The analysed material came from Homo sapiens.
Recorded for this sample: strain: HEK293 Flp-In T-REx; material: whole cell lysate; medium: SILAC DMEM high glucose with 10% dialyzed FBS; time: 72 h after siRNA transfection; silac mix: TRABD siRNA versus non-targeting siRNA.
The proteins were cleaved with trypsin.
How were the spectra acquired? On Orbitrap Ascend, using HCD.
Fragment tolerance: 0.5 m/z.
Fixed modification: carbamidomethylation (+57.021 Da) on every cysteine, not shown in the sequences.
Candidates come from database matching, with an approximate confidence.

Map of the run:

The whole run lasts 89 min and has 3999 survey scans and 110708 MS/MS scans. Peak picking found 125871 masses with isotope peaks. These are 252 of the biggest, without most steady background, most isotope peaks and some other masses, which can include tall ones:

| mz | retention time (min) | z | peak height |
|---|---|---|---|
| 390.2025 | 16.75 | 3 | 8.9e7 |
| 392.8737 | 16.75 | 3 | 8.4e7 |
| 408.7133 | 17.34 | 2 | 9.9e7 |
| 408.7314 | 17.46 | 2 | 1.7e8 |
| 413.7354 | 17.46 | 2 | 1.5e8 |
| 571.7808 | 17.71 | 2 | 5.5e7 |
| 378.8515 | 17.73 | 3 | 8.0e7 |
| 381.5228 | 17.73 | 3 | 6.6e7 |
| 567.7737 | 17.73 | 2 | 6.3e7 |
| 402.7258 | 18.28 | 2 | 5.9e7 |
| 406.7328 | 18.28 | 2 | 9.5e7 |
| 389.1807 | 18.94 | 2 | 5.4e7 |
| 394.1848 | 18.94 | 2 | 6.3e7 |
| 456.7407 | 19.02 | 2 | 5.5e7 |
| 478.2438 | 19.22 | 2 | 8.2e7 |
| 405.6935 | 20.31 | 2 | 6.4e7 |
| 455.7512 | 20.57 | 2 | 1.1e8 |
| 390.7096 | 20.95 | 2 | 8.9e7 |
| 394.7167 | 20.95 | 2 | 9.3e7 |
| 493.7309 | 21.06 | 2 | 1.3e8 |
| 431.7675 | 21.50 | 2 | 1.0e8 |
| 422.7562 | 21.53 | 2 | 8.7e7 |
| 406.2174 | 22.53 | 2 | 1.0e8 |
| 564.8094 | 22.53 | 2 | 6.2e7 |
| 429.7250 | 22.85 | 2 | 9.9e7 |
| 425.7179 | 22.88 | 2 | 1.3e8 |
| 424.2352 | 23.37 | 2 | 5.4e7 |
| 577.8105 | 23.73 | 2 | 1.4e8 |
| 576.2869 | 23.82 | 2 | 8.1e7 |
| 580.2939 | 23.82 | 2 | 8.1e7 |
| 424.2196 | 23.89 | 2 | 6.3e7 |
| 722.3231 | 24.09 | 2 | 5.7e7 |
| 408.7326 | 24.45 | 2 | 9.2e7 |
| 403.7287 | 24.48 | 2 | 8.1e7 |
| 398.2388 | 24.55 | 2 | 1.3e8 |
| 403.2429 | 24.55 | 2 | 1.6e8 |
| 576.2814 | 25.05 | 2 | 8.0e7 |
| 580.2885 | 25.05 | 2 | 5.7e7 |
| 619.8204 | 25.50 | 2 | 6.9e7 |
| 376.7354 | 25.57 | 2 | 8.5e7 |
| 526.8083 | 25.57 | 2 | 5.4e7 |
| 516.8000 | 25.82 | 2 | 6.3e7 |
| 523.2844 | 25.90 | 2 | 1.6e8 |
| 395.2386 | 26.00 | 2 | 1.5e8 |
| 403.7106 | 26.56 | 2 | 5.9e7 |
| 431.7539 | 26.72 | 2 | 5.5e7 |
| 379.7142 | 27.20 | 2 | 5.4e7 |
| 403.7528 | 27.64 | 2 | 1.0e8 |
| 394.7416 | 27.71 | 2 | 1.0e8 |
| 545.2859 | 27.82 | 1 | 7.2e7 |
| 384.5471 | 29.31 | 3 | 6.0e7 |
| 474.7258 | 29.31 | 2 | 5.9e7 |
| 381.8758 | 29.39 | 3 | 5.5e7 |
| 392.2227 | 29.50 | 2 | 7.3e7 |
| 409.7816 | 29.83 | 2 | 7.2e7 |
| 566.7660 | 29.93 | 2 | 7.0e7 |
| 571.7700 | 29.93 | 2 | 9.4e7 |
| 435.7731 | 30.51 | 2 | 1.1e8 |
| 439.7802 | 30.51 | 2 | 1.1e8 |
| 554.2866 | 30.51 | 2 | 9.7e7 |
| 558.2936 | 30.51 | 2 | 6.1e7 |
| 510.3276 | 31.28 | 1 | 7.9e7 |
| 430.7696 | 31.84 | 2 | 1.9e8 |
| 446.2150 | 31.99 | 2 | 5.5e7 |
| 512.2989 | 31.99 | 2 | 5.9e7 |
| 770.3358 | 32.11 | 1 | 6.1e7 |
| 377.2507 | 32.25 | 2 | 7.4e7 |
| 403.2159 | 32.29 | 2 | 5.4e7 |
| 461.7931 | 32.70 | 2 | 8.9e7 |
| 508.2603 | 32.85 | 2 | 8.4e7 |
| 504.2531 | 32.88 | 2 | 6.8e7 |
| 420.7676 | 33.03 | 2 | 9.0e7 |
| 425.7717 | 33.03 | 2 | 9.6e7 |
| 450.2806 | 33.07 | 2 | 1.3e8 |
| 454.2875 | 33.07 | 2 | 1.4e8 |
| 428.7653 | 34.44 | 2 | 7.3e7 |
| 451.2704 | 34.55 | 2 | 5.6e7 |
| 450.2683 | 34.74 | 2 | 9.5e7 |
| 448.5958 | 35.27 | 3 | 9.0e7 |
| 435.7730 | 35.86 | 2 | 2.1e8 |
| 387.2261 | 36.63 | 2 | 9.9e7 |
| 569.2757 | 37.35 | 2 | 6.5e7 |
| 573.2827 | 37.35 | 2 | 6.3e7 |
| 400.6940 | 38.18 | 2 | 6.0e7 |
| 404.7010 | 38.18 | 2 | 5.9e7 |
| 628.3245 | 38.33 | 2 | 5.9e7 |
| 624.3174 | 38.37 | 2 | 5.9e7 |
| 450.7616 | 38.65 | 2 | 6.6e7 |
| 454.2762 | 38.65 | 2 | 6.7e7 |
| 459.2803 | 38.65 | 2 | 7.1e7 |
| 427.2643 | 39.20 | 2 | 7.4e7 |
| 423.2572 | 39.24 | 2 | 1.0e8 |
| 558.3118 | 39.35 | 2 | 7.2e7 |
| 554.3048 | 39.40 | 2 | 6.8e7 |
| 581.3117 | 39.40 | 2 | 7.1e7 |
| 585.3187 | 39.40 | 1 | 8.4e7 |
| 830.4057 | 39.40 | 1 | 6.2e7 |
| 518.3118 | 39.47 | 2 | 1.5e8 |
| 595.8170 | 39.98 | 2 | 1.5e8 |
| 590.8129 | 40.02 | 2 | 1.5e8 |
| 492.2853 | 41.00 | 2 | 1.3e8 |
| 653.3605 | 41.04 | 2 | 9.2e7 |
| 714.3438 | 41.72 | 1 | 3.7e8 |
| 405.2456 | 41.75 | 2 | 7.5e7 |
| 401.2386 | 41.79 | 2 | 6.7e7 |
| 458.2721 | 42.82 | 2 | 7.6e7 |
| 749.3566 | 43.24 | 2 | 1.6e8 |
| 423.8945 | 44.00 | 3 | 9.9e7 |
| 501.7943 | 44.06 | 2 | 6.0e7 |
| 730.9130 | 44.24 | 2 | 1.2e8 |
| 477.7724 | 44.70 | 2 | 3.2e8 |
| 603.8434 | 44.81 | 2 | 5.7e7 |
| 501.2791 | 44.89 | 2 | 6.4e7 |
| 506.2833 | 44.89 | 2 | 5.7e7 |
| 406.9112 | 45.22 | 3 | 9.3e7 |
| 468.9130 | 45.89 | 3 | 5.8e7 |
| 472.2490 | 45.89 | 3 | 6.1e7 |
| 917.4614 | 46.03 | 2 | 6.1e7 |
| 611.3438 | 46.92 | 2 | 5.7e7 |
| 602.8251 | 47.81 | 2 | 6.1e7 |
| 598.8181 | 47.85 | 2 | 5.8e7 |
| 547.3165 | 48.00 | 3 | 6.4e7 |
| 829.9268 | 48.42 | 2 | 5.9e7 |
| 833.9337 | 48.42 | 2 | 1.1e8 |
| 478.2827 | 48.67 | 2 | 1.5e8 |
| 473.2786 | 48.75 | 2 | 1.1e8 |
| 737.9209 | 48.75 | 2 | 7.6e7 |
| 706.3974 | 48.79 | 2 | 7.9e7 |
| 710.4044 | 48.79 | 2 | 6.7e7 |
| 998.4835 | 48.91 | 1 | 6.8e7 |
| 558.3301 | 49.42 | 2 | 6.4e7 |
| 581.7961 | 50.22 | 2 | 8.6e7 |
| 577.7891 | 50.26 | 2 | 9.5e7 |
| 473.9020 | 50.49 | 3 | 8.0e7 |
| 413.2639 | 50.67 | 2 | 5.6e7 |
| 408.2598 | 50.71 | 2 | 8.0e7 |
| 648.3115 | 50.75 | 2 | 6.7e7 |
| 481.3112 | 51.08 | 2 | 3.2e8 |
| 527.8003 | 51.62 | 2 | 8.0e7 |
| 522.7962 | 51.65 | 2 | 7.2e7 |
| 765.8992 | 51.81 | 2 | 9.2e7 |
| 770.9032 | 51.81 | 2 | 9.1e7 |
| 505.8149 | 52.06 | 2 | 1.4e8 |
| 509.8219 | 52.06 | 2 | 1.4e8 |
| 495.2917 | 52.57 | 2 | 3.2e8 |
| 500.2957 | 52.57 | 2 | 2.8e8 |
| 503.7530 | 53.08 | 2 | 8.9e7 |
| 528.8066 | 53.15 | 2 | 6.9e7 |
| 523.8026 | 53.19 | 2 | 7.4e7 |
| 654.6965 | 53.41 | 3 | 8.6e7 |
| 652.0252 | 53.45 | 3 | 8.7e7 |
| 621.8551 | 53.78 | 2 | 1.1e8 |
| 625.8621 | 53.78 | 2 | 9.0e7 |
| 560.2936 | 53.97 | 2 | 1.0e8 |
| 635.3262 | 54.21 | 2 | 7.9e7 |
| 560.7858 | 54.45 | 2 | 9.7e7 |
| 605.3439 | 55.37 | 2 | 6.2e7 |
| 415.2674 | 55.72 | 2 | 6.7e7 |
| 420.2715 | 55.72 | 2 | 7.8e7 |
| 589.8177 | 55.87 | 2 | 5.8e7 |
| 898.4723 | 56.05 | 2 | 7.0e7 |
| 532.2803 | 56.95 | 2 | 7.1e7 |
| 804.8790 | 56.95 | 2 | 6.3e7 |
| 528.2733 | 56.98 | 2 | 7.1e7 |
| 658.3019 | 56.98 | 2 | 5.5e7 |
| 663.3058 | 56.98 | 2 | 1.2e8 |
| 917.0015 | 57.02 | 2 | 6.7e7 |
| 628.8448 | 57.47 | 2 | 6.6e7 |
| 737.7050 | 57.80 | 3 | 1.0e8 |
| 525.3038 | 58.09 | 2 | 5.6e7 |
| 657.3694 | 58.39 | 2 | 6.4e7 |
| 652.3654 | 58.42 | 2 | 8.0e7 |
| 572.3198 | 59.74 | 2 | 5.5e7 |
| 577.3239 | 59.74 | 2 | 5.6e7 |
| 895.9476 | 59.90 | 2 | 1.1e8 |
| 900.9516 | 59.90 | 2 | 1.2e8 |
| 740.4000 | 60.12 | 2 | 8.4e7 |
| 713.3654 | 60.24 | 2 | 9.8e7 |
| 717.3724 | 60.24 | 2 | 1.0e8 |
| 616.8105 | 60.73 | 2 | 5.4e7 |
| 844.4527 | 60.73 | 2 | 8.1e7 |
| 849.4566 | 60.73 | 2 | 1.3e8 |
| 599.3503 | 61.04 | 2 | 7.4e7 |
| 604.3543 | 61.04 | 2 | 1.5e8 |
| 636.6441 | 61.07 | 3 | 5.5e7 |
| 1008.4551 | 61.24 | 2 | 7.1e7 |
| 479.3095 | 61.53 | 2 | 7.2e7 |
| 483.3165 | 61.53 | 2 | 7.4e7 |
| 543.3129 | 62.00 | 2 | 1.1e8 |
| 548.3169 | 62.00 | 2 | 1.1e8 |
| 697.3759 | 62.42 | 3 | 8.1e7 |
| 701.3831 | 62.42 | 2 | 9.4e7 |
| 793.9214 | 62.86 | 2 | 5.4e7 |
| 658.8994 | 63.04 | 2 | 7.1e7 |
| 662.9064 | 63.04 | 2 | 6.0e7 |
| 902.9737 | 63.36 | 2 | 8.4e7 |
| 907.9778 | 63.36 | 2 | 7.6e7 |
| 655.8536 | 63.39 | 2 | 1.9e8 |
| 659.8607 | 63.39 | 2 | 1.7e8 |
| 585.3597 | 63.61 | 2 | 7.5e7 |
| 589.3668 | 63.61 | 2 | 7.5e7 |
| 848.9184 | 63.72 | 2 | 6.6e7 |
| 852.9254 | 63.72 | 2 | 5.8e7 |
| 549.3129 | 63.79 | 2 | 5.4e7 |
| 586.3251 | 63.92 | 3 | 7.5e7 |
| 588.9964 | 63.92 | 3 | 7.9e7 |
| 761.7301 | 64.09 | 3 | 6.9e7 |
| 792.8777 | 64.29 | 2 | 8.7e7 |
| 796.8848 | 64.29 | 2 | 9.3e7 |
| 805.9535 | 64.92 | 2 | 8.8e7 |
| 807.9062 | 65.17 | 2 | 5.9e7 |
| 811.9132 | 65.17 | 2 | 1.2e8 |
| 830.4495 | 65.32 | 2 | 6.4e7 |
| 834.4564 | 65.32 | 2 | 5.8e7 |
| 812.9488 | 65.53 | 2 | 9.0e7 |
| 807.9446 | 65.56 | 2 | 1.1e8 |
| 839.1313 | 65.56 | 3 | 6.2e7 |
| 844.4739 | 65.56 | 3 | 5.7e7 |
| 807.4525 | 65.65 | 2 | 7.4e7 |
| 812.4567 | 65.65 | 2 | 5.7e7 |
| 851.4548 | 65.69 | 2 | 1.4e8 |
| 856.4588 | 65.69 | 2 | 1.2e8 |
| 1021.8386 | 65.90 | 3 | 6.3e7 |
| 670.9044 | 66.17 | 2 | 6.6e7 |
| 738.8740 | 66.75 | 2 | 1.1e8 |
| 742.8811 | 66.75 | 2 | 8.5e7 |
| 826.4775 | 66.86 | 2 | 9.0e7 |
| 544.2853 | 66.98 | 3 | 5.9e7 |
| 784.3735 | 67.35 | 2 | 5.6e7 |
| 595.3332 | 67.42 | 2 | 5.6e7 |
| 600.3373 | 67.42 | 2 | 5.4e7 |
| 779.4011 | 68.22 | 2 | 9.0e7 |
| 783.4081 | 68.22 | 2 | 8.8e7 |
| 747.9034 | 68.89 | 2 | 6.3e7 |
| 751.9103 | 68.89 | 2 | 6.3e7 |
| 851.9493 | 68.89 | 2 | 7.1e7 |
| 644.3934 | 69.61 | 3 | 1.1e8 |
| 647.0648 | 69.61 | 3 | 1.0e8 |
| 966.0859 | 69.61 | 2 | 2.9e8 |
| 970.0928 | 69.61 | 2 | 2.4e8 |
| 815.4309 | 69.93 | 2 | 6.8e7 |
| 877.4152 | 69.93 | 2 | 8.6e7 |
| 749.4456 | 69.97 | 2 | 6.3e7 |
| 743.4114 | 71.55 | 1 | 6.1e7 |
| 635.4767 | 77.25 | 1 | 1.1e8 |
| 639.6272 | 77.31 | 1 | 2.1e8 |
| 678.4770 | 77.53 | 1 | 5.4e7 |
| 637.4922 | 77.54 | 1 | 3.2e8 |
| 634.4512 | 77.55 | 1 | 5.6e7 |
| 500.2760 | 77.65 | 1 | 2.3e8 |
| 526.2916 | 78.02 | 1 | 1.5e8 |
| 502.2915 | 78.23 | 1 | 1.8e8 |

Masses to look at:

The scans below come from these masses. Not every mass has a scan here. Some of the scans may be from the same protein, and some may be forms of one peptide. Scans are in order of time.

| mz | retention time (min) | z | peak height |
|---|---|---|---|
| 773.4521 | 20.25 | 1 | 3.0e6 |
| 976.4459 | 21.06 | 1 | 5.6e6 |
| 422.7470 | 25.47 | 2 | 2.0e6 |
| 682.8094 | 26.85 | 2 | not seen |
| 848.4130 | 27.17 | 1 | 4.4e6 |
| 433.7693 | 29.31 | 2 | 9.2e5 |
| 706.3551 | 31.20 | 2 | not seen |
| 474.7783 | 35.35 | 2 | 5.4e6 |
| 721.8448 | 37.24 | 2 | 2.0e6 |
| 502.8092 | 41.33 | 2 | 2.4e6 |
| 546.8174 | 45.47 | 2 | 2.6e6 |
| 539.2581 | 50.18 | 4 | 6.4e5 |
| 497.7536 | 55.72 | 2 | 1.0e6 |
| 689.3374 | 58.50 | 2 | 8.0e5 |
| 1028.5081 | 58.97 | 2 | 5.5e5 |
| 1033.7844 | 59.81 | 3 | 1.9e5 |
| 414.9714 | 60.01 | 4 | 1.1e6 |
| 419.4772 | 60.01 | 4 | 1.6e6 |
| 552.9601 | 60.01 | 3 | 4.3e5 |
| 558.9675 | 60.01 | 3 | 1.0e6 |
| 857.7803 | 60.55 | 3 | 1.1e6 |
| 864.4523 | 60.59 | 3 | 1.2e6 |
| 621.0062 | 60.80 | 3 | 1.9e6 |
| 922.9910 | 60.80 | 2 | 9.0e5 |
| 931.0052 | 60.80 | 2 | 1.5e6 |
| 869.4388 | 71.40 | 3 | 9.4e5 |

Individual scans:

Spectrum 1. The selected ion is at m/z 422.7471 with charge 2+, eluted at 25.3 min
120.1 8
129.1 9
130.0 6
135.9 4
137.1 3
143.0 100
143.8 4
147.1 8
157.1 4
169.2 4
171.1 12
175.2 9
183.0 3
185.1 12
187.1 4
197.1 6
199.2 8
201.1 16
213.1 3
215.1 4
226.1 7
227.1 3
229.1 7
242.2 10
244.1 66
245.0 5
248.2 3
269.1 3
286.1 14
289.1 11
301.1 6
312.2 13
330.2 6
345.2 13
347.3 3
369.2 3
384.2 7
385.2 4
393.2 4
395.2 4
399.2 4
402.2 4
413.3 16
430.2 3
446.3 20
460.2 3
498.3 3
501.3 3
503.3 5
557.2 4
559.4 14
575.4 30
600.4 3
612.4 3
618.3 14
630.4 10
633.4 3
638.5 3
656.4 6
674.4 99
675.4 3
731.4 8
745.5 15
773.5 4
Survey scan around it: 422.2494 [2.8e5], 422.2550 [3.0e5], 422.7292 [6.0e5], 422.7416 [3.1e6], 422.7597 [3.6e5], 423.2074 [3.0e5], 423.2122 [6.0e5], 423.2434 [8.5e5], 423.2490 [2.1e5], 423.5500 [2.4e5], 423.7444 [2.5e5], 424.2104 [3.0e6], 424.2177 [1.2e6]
Suggested sequence: VADLTGIR (confidence 0.99)
Source protein: Leucine-rich repeat-containing protein 14B (LRRC14B, A6NHZ5)
Fragment ions: 143.0 a2; 157.1 y1-18; 171.1 b2; 175.2 y1; 286.1 b3; 345.2 y3; 399.2 b4; 446.3 y4; 557.2 b6; 559.4 y5; 656.4 y6-18; 674.4 y6; 675.4 y6 M+1; 745.5 y7

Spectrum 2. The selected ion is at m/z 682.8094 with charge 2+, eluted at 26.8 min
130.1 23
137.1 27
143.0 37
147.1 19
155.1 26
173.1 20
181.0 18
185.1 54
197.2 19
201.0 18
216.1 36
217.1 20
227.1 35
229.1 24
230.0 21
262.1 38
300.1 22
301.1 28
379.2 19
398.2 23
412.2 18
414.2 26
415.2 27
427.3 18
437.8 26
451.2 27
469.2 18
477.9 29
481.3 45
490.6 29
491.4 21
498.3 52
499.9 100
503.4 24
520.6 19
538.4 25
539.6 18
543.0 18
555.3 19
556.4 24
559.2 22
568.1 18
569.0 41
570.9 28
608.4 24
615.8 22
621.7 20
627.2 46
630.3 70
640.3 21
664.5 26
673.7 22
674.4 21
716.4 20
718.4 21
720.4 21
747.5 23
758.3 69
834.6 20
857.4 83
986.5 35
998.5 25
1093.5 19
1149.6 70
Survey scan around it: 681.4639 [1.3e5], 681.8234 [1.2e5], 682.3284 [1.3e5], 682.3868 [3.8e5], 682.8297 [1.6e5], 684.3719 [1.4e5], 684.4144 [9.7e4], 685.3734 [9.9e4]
Suggested sequence: SQYEVMAEQNR(+10.01) (confidence 0.99)
Source protein: Keratin, type I cytoskeletal 19 (KRT19, P08727) (or a close relative)
Fragment ions: 185.1 y1; 216.1 b2; 379.2 b3; 427.3 y3; 556.4 y4; 627.2 y5; 673.7 prec-18(2+); 758.3 y6; 857.4 y7; 986.5 y8; 1149.6 y9

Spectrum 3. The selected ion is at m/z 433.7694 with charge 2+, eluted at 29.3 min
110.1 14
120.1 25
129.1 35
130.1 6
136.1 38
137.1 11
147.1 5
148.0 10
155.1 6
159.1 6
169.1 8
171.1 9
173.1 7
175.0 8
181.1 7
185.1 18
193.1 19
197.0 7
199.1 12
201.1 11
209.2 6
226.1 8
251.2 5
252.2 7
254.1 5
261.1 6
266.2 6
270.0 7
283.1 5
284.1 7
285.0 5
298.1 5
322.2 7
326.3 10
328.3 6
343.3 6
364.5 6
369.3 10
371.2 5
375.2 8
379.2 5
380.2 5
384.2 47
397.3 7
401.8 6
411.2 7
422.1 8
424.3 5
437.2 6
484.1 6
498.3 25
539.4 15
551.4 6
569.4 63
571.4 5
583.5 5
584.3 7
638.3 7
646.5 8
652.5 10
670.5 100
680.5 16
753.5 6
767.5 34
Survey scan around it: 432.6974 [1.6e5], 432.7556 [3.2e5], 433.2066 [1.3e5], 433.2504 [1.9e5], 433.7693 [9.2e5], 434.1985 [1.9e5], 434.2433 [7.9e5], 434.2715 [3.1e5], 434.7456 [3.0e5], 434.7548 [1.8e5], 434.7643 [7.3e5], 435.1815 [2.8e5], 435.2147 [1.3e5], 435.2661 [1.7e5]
Suggested sequence: VPTATLVR(+10.01) (confidence 0.99)
Source protein: Prostaglandin F2 receptor negative regulator (PTGFRN, Q9P2B2)
Fragment ions: 169.1 a2; 185.1 y1; 266.2 y2-18; 369.3 b4; 380.2 y3-17; 384.2 y7(2+); 397.3 y3; 498.3 y4; 551.4 y5-18; 569.4 y5; 652.5 y6-18; 670.5 y6; 767.5 y7

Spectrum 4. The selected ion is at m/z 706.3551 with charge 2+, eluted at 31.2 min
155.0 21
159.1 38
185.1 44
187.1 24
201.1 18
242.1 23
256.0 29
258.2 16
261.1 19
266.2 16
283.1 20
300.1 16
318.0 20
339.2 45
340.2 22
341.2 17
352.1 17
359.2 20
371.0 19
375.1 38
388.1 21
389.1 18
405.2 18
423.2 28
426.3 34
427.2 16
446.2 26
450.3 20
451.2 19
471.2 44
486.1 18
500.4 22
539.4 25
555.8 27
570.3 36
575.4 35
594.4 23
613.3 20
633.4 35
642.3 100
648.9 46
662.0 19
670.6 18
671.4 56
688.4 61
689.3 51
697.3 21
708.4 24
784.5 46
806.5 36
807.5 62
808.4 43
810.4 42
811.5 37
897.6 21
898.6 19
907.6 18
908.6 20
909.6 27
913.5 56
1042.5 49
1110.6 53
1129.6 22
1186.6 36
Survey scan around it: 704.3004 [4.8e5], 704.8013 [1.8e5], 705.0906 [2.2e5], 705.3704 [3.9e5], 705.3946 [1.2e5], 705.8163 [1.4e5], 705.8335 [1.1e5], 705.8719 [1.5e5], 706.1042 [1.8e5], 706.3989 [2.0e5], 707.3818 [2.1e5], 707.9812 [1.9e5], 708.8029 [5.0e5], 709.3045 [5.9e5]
Suggested sequence: AGPGSEELTVTNAR(+10.01) (confidence 0.99)
Source protein: Kinesin-like protein KIFC1 (KIFC1, Q9BW19)
Fragment ions: 185.1 y1; 256.0 y2; 283.1 b4; 352.1 b5-18 or y3-18; 471.2 y4; 570.3 y5; 642.3 y12(2+); 662.0 y13-18(2+); 671.4 y6; 697.3 prec-18(2+); 784.5 y7; 913.5 y8; 1042.5 y9; 1129.6 y10; 1186.6 y11

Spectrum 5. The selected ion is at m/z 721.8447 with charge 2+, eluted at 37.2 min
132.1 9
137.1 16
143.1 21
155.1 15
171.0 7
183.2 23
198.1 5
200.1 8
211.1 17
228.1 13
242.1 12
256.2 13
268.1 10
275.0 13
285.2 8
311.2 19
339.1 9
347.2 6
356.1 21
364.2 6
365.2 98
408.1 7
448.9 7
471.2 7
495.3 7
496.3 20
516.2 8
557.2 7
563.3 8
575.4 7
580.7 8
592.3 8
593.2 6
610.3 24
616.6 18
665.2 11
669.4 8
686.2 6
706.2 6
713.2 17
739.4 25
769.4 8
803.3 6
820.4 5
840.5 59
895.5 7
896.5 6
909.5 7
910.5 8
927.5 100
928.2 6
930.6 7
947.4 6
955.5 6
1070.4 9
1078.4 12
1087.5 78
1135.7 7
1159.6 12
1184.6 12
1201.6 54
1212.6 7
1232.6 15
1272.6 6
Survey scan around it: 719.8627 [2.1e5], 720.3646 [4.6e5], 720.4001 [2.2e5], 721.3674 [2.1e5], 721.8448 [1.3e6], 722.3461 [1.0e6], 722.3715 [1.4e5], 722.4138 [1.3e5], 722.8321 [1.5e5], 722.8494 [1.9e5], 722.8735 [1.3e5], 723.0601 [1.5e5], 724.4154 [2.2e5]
Suggested sequence: AGLNCSTENMPIK(+8.01) (confidence 0.99)
Source protein: Eukaryotic translation initiation factor 2 subunit 1 (EIF2S1, P05198)
Fragment ions: 137.1 y1-18; 155.1 y1; 242.1 b3; 268.1 y2; 339.1 b4-17; 347.2 y3-18; 356.1 b4; 365.2 y3; 496.3 y4; 516.2 b5; 592.3 y5-18 or y10-18(2+); 610.3 y5; 739.4 y6; 840.5 y7; 909.5 y8-18; 910.5 y8-17; 927.5 y8; 947.4 b9; 1070.4 y9-17; 1078.4 b10; 1087.5 y9; 1184.6 y10-17; 1201.6 y10

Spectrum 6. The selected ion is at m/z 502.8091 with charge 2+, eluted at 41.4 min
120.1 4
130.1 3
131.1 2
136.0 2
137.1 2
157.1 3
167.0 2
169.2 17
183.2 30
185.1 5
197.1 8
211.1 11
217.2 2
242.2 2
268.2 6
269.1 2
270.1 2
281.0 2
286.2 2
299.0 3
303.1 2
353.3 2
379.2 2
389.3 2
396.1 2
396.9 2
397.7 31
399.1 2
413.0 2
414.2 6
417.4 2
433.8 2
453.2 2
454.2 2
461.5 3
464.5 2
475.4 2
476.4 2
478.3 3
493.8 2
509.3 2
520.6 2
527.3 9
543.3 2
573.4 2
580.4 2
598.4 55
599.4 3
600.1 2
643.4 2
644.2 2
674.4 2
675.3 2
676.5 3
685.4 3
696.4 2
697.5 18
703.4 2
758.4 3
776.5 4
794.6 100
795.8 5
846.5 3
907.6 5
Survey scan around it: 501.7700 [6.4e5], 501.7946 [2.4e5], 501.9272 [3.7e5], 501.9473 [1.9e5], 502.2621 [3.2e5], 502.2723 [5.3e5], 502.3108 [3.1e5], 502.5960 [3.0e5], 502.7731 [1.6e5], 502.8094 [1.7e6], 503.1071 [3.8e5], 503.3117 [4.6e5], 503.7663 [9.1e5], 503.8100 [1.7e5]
Suggested sequence: PLPVALQTR(+10.01) (confidence 0.99)
Source protein: Polyglutamine-binding protein 1 (PQBP1, O60828)
Fragment ions: 183.2 a2; 185.1 y1; 211.1 b2; 268.2 y2-18; 286.2 y2; 389.3 b4-18; 397.7 y7(2+); 414.2 y3; 478.3 b5; 493.8 prec-18(2+); 509.3 y4-18; 527.3 y4; 598.4 y5; 599.4 y5 M+1; 697.5 y6; 776.5 y7-18; 794.6 y7; 907.6 y8

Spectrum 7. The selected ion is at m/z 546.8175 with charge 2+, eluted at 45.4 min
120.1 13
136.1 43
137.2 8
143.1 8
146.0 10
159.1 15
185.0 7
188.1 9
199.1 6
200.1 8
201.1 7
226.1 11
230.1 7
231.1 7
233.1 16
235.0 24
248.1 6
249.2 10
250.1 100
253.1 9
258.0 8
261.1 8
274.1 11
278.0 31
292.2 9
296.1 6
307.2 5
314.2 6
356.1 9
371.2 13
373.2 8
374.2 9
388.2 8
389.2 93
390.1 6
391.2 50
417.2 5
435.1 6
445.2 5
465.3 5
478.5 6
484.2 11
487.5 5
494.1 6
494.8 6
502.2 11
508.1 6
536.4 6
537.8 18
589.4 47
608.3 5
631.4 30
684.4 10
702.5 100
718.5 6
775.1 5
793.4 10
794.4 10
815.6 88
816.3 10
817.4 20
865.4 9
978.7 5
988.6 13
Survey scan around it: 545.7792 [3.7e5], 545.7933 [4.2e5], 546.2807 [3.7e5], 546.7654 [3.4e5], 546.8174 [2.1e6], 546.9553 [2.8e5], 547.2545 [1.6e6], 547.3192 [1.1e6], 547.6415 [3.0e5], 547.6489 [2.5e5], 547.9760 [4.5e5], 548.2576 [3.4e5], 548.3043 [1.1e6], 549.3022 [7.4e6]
Suggested sequence: NYLLSLPHK(+8.01) (confidence 0.99)
Source protein: Mitogen-activated protein kinase 1 (MAPK1, P28482)
Fragment ions: 136.1 immonium Y; 250.1 a2; 261.1 b2-17; 274.1 y2-18; 278.0 b2; 292.2 y2; 371.2 y3-18; 373.2 b3-18; 374.2 b3-17; 389.2 y3; 390.1 y3 M+1; 391.2 b3; 502.2 y4; 537.8 prec-18(2+); 589.4 y5; 684.4 y6-18; 702.5 y6; 815.6 y7; 978.7 y8

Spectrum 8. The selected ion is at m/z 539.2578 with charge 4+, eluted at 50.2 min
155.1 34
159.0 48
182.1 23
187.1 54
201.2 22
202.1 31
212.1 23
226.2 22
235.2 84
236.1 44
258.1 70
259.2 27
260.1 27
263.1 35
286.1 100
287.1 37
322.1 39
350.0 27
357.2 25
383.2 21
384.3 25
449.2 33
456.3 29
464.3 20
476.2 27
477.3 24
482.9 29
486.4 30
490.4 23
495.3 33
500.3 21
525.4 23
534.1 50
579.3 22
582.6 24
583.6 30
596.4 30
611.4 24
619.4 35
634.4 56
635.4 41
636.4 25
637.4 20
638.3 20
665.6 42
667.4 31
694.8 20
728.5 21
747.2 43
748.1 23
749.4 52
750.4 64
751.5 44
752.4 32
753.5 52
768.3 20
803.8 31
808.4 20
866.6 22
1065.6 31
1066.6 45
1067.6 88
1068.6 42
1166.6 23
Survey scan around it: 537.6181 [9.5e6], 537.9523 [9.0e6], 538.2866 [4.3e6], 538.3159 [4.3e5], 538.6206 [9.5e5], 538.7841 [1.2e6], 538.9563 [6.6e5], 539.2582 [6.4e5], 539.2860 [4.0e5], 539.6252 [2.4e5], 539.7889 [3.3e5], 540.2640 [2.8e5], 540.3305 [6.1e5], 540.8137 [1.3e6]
Suggested sequence: VADPDHDHTGFLTEYVATR(+10.01) (confidence 0.99)
Source protein: Mitogen-activated protein kinase 1 (MAPK1, P28482)
Fragment ions: 258.1 a3; 286.1 y2 or b3; 357.2 y3; 383.2 b4; 456.3 y4; 583.6 y10(2+); 619.4 y5; 634.4 y11(2+); 750.4 b7; 768.3 b14(2+); 1166.6 y10

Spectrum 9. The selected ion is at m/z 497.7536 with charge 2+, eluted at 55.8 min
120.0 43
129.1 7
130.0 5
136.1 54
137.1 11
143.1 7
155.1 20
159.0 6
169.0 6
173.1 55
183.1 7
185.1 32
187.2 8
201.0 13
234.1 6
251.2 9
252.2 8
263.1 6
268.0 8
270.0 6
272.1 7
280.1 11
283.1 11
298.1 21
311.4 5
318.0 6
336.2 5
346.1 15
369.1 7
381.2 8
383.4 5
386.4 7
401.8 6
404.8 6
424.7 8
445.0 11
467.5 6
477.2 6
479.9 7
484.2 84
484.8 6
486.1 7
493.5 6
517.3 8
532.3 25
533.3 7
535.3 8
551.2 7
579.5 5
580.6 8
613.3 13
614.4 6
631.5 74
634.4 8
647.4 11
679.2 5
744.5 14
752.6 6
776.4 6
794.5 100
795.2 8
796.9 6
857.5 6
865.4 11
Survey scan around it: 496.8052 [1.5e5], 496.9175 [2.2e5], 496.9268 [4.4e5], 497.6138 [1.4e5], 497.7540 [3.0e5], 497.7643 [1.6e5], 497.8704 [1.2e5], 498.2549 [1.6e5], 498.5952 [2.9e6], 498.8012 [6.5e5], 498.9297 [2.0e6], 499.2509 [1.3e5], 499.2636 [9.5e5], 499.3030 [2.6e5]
Suggested sequence: EAYFWLR(+10.01) (confidence 0.99)
Source protein: Dolichyl-diphosphooligosaccharide--protein glycosyltransferase subunit STT3B (STT3B, Q8TCJ2)
Fragment ions: 120.0 immonium F; 136.1 immonium Y; 159.0 immonium W; 173.1 a2; 183.1 b2-18; 185.1 y1; 201.0 b2; 280.1 y2-18; 298.1 y2; 336.2 a3; 346.1 b3-18; 484.2 y3; 613.3 y4-18; 614.4 y4-18 M+1; 631.5 y4; 679.2 b5-18; 776.4 y5-18; 794.5 y5; 865.4 y6

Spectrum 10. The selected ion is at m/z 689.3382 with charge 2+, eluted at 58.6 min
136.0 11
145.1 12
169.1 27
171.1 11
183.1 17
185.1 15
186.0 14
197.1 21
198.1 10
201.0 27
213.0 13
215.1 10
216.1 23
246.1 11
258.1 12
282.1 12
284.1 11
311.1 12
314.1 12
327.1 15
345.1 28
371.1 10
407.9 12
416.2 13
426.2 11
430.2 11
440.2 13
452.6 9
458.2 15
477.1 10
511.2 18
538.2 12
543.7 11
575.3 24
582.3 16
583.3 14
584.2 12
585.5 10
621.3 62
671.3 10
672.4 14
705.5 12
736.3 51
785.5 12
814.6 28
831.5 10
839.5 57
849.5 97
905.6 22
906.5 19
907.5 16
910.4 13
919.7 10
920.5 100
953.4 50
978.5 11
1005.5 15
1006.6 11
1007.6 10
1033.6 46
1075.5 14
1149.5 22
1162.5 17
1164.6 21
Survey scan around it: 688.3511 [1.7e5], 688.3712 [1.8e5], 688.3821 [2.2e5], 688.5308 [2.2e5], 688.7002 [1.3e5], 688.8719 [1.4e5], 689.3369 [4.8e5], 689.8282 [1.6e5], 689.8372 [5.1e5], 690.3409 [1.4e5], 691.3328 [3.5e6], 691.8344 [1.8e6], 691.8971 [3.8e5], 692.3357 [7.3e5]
Suggested sequence: SGAELALDYLCR(+10.01) (confidence 0.99)
Source protein: Protein cholesin (CHLSN, Q9BRJ6)
Fragment ions: 136.0 immonium Y; 145.1 b2; 185.1 y1; 216.1 b3; 327.1 b4-18 or y2-18; 345.1 y2 or b4; 430.2 a5; 440.2 b5-18 or y3-18; 458.2 y3 or b5; 511.2 b6-18; 621.3 y4; 736.3 y5; 849.5 y6; 920.5 y7; 1033.6 y8; 1162.5 y9

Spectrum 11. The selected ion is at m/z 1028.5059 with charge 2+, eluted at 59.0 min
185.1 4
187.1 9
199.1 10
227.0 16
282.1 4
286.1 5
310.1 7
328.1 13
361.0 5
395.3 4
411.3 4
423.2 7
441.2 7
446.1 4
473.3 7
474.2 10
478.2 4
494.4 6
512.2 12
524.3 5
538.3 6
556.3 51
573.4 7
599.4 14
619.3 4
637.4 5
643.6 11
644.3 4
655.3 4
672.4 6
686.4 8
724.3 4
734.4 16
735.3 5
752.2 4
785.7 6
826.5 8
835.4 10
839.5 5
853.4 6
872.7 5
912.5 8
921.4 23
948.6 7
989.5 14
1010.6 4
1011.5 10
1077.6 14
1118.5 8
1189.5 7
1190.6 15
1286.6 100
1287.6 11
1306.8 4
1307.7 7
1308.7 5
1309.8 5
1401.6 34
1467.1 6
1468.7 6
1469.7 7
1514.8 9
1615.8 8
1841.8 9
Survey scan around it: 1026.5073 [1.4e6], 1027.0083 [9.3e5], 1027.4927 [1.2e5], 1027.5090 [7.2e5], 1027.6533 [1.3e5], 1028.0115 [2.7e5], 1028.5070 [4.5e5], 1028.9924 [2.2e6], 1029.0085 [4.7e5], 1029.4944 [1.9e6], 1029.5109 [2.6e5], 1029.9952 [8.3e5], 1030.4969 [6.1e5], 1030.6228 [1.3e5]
Suggested sequence: TLPETLDPAEYNISPETR(+10.01) (confidence 0.99)
Source protein: NADH dehydrogenase [ubiquinone] 1 beta subcomplex subunit 4 (NDUFB4, O95168)
Fragment ions: 185.1 y1; 187.1 a2; 286.1 y2; 423.2 b4-18; 441.2 b4; 494.4 y4-18; 512.2 y4; 524.3 b5-18; 599.4 y5; 637.4 b6-18; 655.3 b6; 826.5 y7; 839.5 a8; 912.5 y16-18(2+); 921.4 y16(2+); 989.5 y8; 1118.5 y9; 1189.5 y10; 1286.6 y11; 1287.6 y11 M+1; 1401.6 y12; 1514.8 y13; 1615.8 y14; 1841.8 y16

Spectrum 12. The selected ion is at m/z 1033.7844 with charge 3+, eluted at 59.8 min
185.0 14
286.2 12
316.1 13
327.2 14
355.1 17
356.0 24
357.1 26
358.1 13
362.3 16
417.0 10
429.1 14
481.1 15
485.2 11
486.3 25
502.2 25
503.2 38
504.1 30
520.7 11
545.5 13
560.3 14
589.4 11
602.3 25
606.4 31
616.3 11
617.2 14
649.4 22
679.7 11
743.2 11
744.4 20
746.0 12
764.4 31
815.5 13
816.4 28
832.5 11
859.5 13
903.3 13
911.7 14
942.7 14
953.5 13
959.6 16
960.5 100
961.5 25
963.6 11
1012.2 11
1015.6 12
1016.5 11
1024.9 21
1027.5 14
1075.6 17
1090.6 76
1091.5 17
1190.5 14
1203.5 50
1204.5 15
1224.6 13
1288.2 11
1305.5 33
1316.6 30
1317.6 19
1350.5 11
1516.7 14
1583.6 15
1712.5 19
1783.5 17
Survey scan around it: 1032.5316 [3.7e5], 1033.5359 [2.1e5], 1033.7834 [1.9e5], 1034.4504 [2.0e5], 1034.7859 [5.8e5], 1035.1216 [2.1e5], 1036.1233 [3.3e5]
Suggested sequence: HLEPEPEEEIIAEDYDDDPVDYEATR(+10.01) (confidence 0.99)
Source protein: Polyglutamine-binding protein 1 (PQBP1, O60828)
Fragment ions: 185.0 y1; 286.2 y2; 357.1 y3; 362.3 b3-18; 417.0 b7(2+); 481.1 b8(2+) or y8(2+); 486.3 y4; 602.3 b10(2+); 606.4 b5; 649.4 y5; 764.4 y6; 816.4 b14(2+); 832.5 b7; 960.5 y8; 1075.6 y9; 1090.6 b9; 1091.5 b9 M+1; 1190.5 y10; 1203.5 b10; 1204.5 b10 M+1; 1305.5 y11; 1316.6 b11; 1317.6 b11 M+1; 1516.7 b13; 1583.6 y13

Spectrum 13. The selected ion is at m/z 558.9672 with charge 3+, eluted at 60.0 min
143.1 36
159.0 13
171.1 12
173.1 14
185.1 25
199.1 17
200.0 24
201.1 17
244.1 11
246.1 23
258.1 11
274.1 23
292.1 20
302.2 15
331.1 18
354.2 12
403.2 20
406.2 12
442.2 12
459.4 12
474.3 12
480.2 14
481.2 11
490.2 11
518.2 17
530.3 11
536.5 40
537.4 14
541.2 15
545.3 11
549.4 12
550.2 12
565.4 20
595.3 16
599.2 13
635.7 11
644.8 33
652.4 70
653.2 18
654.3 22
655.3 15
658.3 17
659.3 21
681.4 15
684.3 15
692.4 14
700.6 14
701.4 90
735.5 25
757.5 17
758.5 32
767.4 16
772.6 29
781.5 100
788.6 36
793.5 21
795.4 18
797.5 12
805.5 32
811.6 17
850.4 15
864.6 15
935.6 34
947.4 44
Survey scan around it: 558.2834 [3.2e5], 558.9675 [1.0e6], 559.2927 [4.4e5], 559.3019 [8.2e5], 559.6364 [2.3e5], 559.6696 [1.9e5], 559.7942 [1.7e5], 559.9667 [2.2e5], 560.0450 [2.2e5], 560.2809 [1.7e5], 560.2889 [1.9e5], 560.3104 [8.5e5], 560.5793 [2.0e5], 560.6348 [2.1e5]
Suggested sequence: ICLTDHFK(+8.01)PLWAR(+10.01) (confidence 0.99)
Source protein: Ubiquitin-fold modifier-conjugating enzyme 1 (UFC1, Q9Y3C8)
Fragment ions: 159.0 immonium W; 185.1 y1; 246.1 a2; 274.1 b2; 442.2 y3; 536.5 y8(2+); 644.8 y10(2+); 652.4 y5; 653.2 y5 M+1; 701.4 y11(2+); 781.5 y12(2+); 788.6 y6; 935.6 y7

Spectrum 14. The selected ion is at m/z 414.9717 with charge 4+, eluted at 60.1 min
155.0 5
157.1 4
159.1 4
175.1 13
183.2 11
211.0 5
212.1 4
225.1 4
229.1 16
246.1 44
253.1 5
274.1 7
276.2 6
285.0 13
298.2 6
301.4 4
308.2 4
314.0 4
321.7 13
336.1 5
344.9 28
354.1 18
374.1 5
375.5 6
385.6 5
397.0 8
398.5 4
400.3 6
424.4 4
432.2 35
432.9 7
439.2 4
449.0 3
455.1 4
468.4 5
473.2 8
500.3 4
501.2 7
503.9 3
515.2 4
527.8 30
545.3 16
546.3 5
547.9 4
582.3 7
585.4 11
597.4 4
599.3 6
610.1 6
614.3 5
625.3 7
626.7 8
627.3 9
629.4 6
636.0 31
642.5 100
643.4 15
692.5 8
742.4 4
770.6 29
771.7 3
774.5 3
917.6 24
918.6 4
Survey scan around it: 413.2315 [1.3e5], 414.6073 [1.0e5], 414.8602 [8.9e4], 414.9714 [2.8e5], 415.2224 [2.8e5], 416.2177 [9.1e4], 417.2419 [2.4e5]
Against scan 13, this peptide measures about 18.02 Da lighter. Shared peaks include that scan's b2. Shifted by that mass, divided by the ion's charge: that scan's y6 to 770.6, y7 to 917.6, y8(2+) to 527.8, y10(2+) to 636.0, y11(2+) to 692.5.
Suggested sequence: ICLTDHFKPLWAR (confidence 0.99)
Source protein: Ubiquitin-fold modifier-conjugating enzyme 1 (UFC1, Q9Y3C8)
Fragment ions: 159.1 immonium W; 175.1 y1; 229.1 y2-17; 246.1 y2; 274.1 b2; 321.7 y5(2+); 432.2 y3; 527.8 y8(2+); 545.3 y4; 546.3 y4 M+1; 585.4 y9(2+); 625.3 y5-17; 636.0 y10(2+); 642.5 y5; 643.4 y5 M+1; 692.5 y11(2+); 770.6 y6; 771.7 y6 M+1; 917.6 y7; 918.6 y7 M+1

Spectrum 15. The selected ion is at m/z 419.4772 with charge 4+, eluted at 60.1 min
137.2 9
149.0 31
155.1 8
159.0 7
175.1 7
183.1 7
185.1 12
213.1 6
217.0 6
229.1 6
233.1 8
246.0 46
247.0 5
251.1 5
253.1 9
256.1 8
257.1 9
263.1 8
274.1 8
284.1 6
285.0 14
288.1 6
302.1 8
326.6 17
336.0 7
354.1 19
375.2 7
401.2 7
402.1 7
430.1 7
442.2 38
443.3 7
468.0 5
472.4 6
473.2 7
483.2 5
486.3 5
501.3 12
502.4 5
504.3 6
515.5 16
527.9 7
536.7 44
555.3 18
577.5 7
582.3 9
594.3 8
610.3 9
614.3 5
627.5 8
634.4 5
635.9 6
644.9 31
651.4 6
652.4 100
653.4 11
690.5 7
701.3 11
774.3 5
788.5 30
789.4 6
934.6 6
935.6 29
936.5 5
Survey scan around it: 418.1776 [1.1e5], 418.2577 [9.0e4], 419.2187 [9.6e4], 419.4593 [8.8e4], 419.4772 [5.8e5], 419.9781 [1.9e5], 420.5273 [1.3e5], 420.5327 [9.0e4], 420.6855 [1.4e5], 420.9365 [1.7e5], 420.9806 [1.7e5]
Same neutral mass as scan 13, at another charge and at about the same time. Shared peaks include that scan's b2, y1, y3, y5, y6, y7, y8(2+) and y10(2+).
Suggested sequence: ICLTDHFK(+8.01)PLWAR(+10.01) (confidence 0.99)
Source protein: Ubiquitin-fold modifier-conjugating enzyme 1 (UFC1, Q9Y3C8)
Fragment ions: 159.0 immonium W; 185.1 y1; 246.0 a2; 256.1 y2; 274.1 b2; 326.6 y5(2+); 442.2 y3; 443.3 y3 M+1; 536.7 y8(2+); 555.3 y4; 594.3 y9(2+); 634.4 y5-18; 644.9 y10(2+); 652.4 y5; 653.4 y5 M+1; 701.3 y11(2+) or b11-18(2+); 788.5 y6; 789.4 y6 M+1; 935.6 y7; 936.5 y7 M+1

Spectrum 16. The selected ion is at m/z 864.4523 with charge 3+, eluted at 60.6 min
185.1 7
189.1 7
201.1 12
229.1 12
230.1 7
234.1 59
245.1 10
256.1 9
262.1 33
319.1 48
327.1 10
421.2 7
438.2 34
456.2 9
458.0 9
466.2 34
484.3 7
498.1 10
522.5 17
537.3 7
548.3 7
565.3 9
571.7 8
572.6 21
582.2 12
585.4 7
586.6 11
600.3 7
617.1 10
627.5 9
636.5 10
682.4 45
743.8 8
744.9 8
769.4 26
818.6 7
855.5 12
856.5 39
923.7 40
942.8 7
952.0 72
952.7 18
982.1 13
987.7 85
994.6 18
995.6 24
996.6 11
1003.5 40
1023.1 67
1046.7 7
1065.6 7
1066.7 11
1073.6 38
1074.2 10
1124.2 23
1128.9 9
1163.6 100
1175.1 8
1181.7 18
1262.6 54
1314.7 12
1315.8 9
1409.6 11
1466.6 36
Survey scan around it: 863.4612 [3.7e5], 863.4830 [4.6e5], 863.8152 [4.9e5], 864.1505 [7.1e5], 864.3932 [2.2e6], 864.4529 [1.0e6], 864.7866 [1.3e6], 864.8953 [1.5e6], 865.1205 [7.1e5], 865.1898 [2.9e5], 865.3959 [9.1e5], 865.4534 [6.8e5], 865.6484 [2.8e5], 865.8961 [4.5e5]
Suggested sequence: TGADTTAAGPLFQQR(+10.01)PYPSPGAVLR(+10.01) (confidence 0.99)
Source protein: Polyglutamine-binding protein 1 (PQBP1, O60828)
Fragment ions: 185.1 y1; 327.1 b4-18; 600.3 b7-18; 617.1 y11(2+); 682.4 y19(3+); 818.6 y14(2+); 923.7 y16(2+); 952.0 y17(2+); 987.7 y18(2+); 1023.1 y19(2+); 1066.7 y10; 1073.6 y20(2+); 1124.2 y21(2+); 1181.7 y22(2+)

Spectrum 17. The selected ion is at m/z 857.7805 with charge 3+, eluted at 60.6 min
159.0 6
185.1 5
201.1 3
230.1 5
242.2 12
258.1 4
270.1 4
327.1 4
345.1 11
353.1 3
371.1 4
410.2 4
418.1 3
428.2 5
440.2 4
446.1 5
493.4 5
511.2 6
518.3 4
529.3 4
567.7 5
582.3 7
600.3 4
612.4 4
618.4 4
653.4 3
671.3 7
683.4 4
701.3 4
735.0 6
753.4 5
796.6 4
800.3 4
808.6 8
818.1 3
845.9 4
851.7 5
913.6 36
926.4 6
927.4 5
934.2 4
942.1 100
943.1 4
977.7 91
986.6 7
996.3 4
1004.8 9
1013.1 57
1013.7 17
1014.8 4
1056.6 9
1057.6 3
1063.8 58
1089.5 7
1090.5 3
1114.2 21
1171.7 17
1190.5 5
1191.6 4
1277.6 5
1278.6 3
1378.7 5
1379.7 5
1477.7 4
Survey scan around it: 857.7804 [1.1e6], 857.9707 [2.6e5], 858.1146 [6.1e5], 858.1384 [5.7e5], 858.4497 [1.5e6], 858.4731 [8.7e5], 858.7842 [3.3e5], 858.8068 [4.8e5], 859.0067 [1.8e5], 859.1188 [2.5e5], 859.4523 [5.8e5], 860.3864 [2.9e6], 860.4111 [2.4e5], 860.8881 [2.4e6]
Relative to scan 16, this peptide measures about 20.02 Da lighter. Moved by the same mass, divided by the ion's charge: scan 16's y14(2+) to 808.6, y16(2+) to 913.6, y17(2+) to 942.1, y18(2+) to 977.7, y19(2+) to 1013.1.
Suggested sequence: TGADTTAAGPLFQQRPYPSPGAVLR (confidence 0.99)
Source protein: Polyglutamine-binding protein 1 (PQBP1, O60828)
Fragment ions: 159.0 b2; 230.1 b3; 258.1 y5(2+); 270.1 y2-18; 327.1 b4-18; 345.1 b4; 428.2 b5-18; 440.2 y4-18; 446.1 b5; 600.3 b7-18; 612.4 y6; 618.4 b7; 735.0 y13(2+); 796.6 y8; 808.6 y14(2+); 913.6 y16(2+); 942.1 y17(2+); 977.7 y18(2+); 1013.1 y19(2+); 1056.6 y10; 1063.8 y20(2+); 1114.2 y21(2+); 1171.7 y22(2+)

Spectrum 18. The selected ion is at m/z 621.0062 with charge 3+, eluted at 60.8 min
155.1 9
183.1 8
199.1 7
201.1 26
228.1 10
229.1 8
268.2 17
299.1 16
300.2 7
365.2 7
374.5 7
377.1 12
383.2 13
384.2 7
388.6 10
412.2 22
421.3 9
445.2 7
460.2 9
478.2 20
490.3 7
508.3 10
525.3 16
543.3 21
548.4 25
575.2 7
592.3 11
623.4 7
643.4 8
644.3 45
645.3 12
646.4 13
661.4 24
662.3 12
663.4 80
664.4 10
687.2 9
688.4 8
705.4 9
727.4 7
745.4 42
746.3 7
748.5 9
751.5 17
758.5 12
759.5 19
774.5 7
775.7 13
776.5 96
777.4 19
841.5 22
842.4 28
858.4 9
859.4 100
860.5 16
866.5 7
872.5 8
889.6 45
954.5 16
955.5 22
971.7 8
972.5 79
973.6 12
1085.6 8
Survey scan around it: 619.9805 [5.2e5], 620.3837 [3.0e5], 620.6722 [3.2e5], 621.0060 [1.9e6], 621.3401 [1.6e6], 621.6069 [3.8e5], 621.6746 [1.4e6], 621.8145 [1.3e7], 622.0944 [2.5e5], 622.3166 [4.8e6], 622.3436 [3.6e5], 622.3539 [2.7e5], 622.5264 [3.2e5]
Suggested sequence: DLK(+8.01)PSNLLLNTTCDLK(+8.01) (confidence 0.85); or DLK(+8.01)PSNLLINTTCDLK(+8.01) (confidence 0.15)
Source protein: Mitogen-activated protein kinase 1 (MAPK1, P28482) (or a close relative)
Fragment ions under the best match: 155.1 y1; 201.1 a2; 268.2 y2; 383.2 y3; 525.3 y4-18; 543.3 y4; 644.3 y5; 646.4 b6-17; 663.4 b6; 664.4 b6 M+1; 727.4 y6-18; 745.4 y6; 746.3 y6 M+1; 758.5 b7-18; 759.5 b7-17; 776.5 b7; 777.4 b7 M+1; 841.5 y7-18; 842.4 y7-17; 859.4 y7; 860.5 y7 M+1; 872.5 b8-17; 889.6 b8; 954.5 y8-18; 955.5 y8-17; 972.5 y8; 973.6 y8 M+1; 1085.6 y9

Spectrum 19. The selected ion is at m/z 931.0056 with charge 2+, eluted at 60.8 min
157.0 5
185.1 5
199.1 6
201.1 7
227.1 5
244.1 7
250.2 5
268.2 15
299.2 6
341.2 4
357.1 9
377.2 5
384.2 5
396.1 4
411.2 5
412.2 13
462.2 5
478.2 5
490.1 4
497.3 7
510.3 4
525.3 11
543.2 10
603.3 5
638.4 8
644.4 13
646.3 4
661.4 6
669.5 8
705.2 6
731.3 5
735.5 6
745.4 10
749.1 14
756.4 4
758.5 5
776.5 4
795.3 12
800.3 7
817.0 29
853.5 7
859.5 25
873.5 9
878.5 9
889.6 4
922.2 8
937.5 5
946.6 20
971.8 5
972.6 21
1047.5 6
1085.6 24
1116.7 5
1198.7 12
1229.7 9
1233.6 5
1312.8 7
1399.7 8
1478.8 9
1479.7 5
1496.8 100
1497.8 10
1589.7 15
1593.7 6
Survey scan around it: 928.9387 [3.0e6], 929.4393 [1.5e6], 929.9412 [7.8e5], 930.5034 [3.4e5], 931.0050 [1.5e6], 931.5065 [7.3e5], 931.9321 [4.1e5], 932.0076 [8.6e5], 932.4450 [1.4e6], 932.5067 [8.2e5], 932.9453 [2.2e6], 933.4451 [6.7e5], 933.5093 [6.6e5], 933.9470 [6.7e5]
The same neutral mass as scan 18, at another charge and at about the same time. Recurring here: that scan's b8, y2, y4, y5, y6, y7, y8 and y9.
Suggested sequence: DLK(+8.01)PSNLLLNTTCDLK(+8.01) (confidence 0.85); or DLK(+8.01)PSNLLINTTCDLK(+8.01) (confidence 0.15)
Source protein: Mitogen-activated protein kinase 1 (MAPK1, P28482) (or a close relative)
Fragment ions under the best match: 201.1 a2; 250.2 y2-18; 268.2 y2; 462.2 b4; 525.3 y4-18; 543.2 y4; 644.4 y5; 646.3 b6-17; 745.4 y6; 749.1 y13(2+); 758.5 b7-18; 776.5 b7; 817.0 y14(2+); 859.5 y7; 873.5 y15(2+); 889.6 b8; 922.2 prec-18(2+); 972.6 y8; 1085.6 y9; 1116.7 b10; 1198.7 y10; 1312.8 y11; 1399.7 y12; 1478.8 b13; 1496.8 y13; 1497.8 y13 M+1; 1593.7 b14

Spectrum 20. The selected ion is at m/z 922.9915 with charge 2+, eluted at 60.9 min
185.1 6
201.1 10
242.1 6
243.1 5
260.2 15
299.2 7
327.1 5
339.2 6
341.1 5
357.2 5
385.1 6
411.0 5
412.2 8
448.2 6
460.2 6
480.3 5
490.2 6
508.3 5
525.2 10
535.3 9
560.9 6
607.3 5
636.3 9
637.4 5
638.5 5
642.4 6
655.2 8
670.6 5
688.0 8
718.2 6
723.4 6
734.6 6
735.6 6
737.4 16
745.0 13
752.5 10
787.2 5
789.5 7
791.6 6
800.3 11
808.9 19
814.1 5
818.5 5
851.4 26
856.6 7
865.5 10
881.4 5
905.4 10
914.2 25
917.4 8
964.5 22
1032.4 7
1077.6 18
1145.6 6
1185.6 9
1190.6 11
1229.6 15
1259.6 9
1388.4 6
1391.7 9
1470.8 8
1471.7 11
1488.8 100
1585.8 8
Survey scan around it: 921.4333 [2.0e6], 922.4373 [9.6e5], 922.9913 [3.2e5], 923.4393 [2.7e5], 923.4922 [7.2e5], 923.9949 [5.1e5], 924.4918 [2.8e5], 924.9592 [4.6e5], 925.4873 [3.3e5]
Suggested sequence: DLKPSNLLLNTTCDLK (confidence 0.75); or DLKPSNLLINTTCDLK (confidence 0.20)
Source protein: Mitogen-activated protein kinase 1 (MAPK1, P28482) (or a close relative)
Fragment ions under the best match: 201.1 a2; 260.2 y2; 339.2 b3-18; 535.3 y4; 636.3 y5; 737.4 y6; 745.0 y13(2+); 808.9 y14(2+); 851.4 y7; 865.5 y15(2+); 881.4 b8; 914.2 prec-18(2+); 964.5 y8; 1077.6 y9; 1190.6 y10; 1391.7 y12; 1470.8 b13; 1471.7 y13-17; 1488.8 y13; 1585.8 b14

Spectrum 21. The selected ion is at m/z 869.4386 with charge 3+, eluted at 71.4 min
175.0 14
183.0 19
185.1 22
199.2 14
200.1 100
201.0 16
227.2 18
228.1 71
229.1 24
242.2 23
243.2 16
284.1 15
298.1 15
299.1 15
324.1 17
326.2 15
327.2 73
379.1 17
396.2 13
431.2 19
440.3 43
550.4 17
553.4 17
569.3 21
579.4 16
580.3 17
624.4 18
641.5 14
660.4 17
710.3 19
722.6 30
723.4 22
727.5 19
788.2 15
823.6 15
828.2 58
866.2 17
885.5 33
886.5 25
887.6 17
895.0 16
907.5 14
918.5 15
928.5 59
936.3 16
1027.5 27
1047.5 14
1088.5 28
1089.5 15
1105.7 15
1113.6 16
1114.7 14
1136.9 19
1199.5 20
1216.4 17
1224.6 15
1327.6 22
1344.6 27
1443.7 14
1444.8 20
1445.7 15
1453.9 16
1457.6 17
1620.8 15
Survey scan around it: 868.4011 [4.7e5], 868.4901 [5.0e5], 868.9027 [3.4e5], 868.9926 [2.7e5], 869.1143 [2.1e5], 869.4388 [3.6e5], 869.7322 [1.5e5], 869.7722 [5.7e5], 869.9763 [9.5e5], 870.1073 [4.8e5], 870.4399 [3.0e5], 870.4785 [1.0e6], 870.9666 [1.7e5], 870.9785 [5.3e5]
Suggested sequence: no peptide assigned

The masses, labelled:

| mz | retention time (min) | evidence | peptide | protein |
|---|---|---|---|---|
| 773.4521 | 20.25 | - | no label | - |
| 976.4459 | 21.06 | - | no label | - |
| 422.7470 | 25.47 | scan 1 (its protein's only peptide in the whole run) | VADLTGIR | LRRC14B (rests on one peptide) |
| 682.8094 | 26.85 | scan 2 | SQYEVMAEQNR(+10.01) | KRT19 (or a close relative) |
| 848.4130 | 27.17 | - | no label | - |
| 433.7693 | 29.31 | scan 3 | VPTATLVR(+10.01) | PTGFRN |
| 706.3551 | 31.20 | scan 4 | AGPGSEELTVTNAR(+10.01) | KIFC1 |
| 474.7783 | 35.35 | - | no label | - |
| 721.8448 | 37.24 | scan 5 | AGLNCSTENMPIK(+8.01) | EIF2S1 |
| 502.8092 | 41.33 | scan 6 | PLPVALQTR(+10.01) | PQBP1 |
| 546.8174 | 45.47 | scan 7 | NYLLSLPHK(+8.01) | MAPK1 |
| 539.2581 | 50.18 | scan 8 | VADPDHDHTGFLTEYVATR(+10.01) | MAPK1 |
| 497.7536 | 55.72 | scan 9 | EAYFWLR(+10.01) | STT3B |
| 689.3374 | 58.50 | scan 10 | SGAELALDYLCR(+10.01) | CHLSN |
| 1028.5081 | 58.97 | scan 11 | TLPETLDPAEYNISPETR(+10.01) | NDUFB4 |
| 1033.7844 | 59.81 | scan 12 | HLEPEPEEEIIAEDYDDDPVDYEATR(+10.01) | PQBP1 |
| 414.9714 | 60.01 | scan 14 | ICLTDHFKPLWAR | UFC1 |
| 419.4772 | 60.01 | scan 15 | ICLTDHFK(+8.01)PLWAR(+10.01) | UFC1 |
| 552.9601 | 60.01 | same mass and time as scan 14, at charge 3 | ICLTDHFKPLWAR | UFC1 |
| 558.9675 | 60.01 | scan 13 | ICLTDHFK(+8.01)PLWAR(+10.01) | UFC1 |
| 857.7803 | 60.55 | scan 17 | TGADTTAAGPLFQQRPYPSPGAVLR | PQBP1 |
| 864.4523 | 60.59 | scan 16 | TGADTTAAGPLFQQR(+10.01)PYPSPGAVLR(+10.01) | PQBP1 |
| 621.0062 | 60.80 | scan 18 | DLK(+8.01)PSNLLLNTTCDLK(+8.01) | MAPK1 (or a close relative) |
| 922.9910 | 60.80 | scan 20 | DLKPSNLLLNTTCDLK (I or L uncertain) | MAPK1 (or a close relative) |
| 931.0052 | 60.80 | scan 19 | DLK(+8.01)PSNLLLNTTCDLK(+8.01) | MAPK1 (or a close relative) |
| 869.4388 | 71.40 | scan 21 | no label | - |

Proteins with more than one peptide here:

- Scans 6, 12, 16 and 17: 3 peptides of Polyglutamine-binding protein 1 (PQBP1, O60828). These scans cover residues 2-10, 19-44 and 229-253 of its 265 residues.
- Scans 7, 8, 18, 19 and 20: 3 peptides of Mitogen-activated protein kinase 1 (MAPK1, P28482). These scans cover residues 149-164, 173-191 and 262-270 of its 360 residues. 1 of the peptides could also come from a close relative.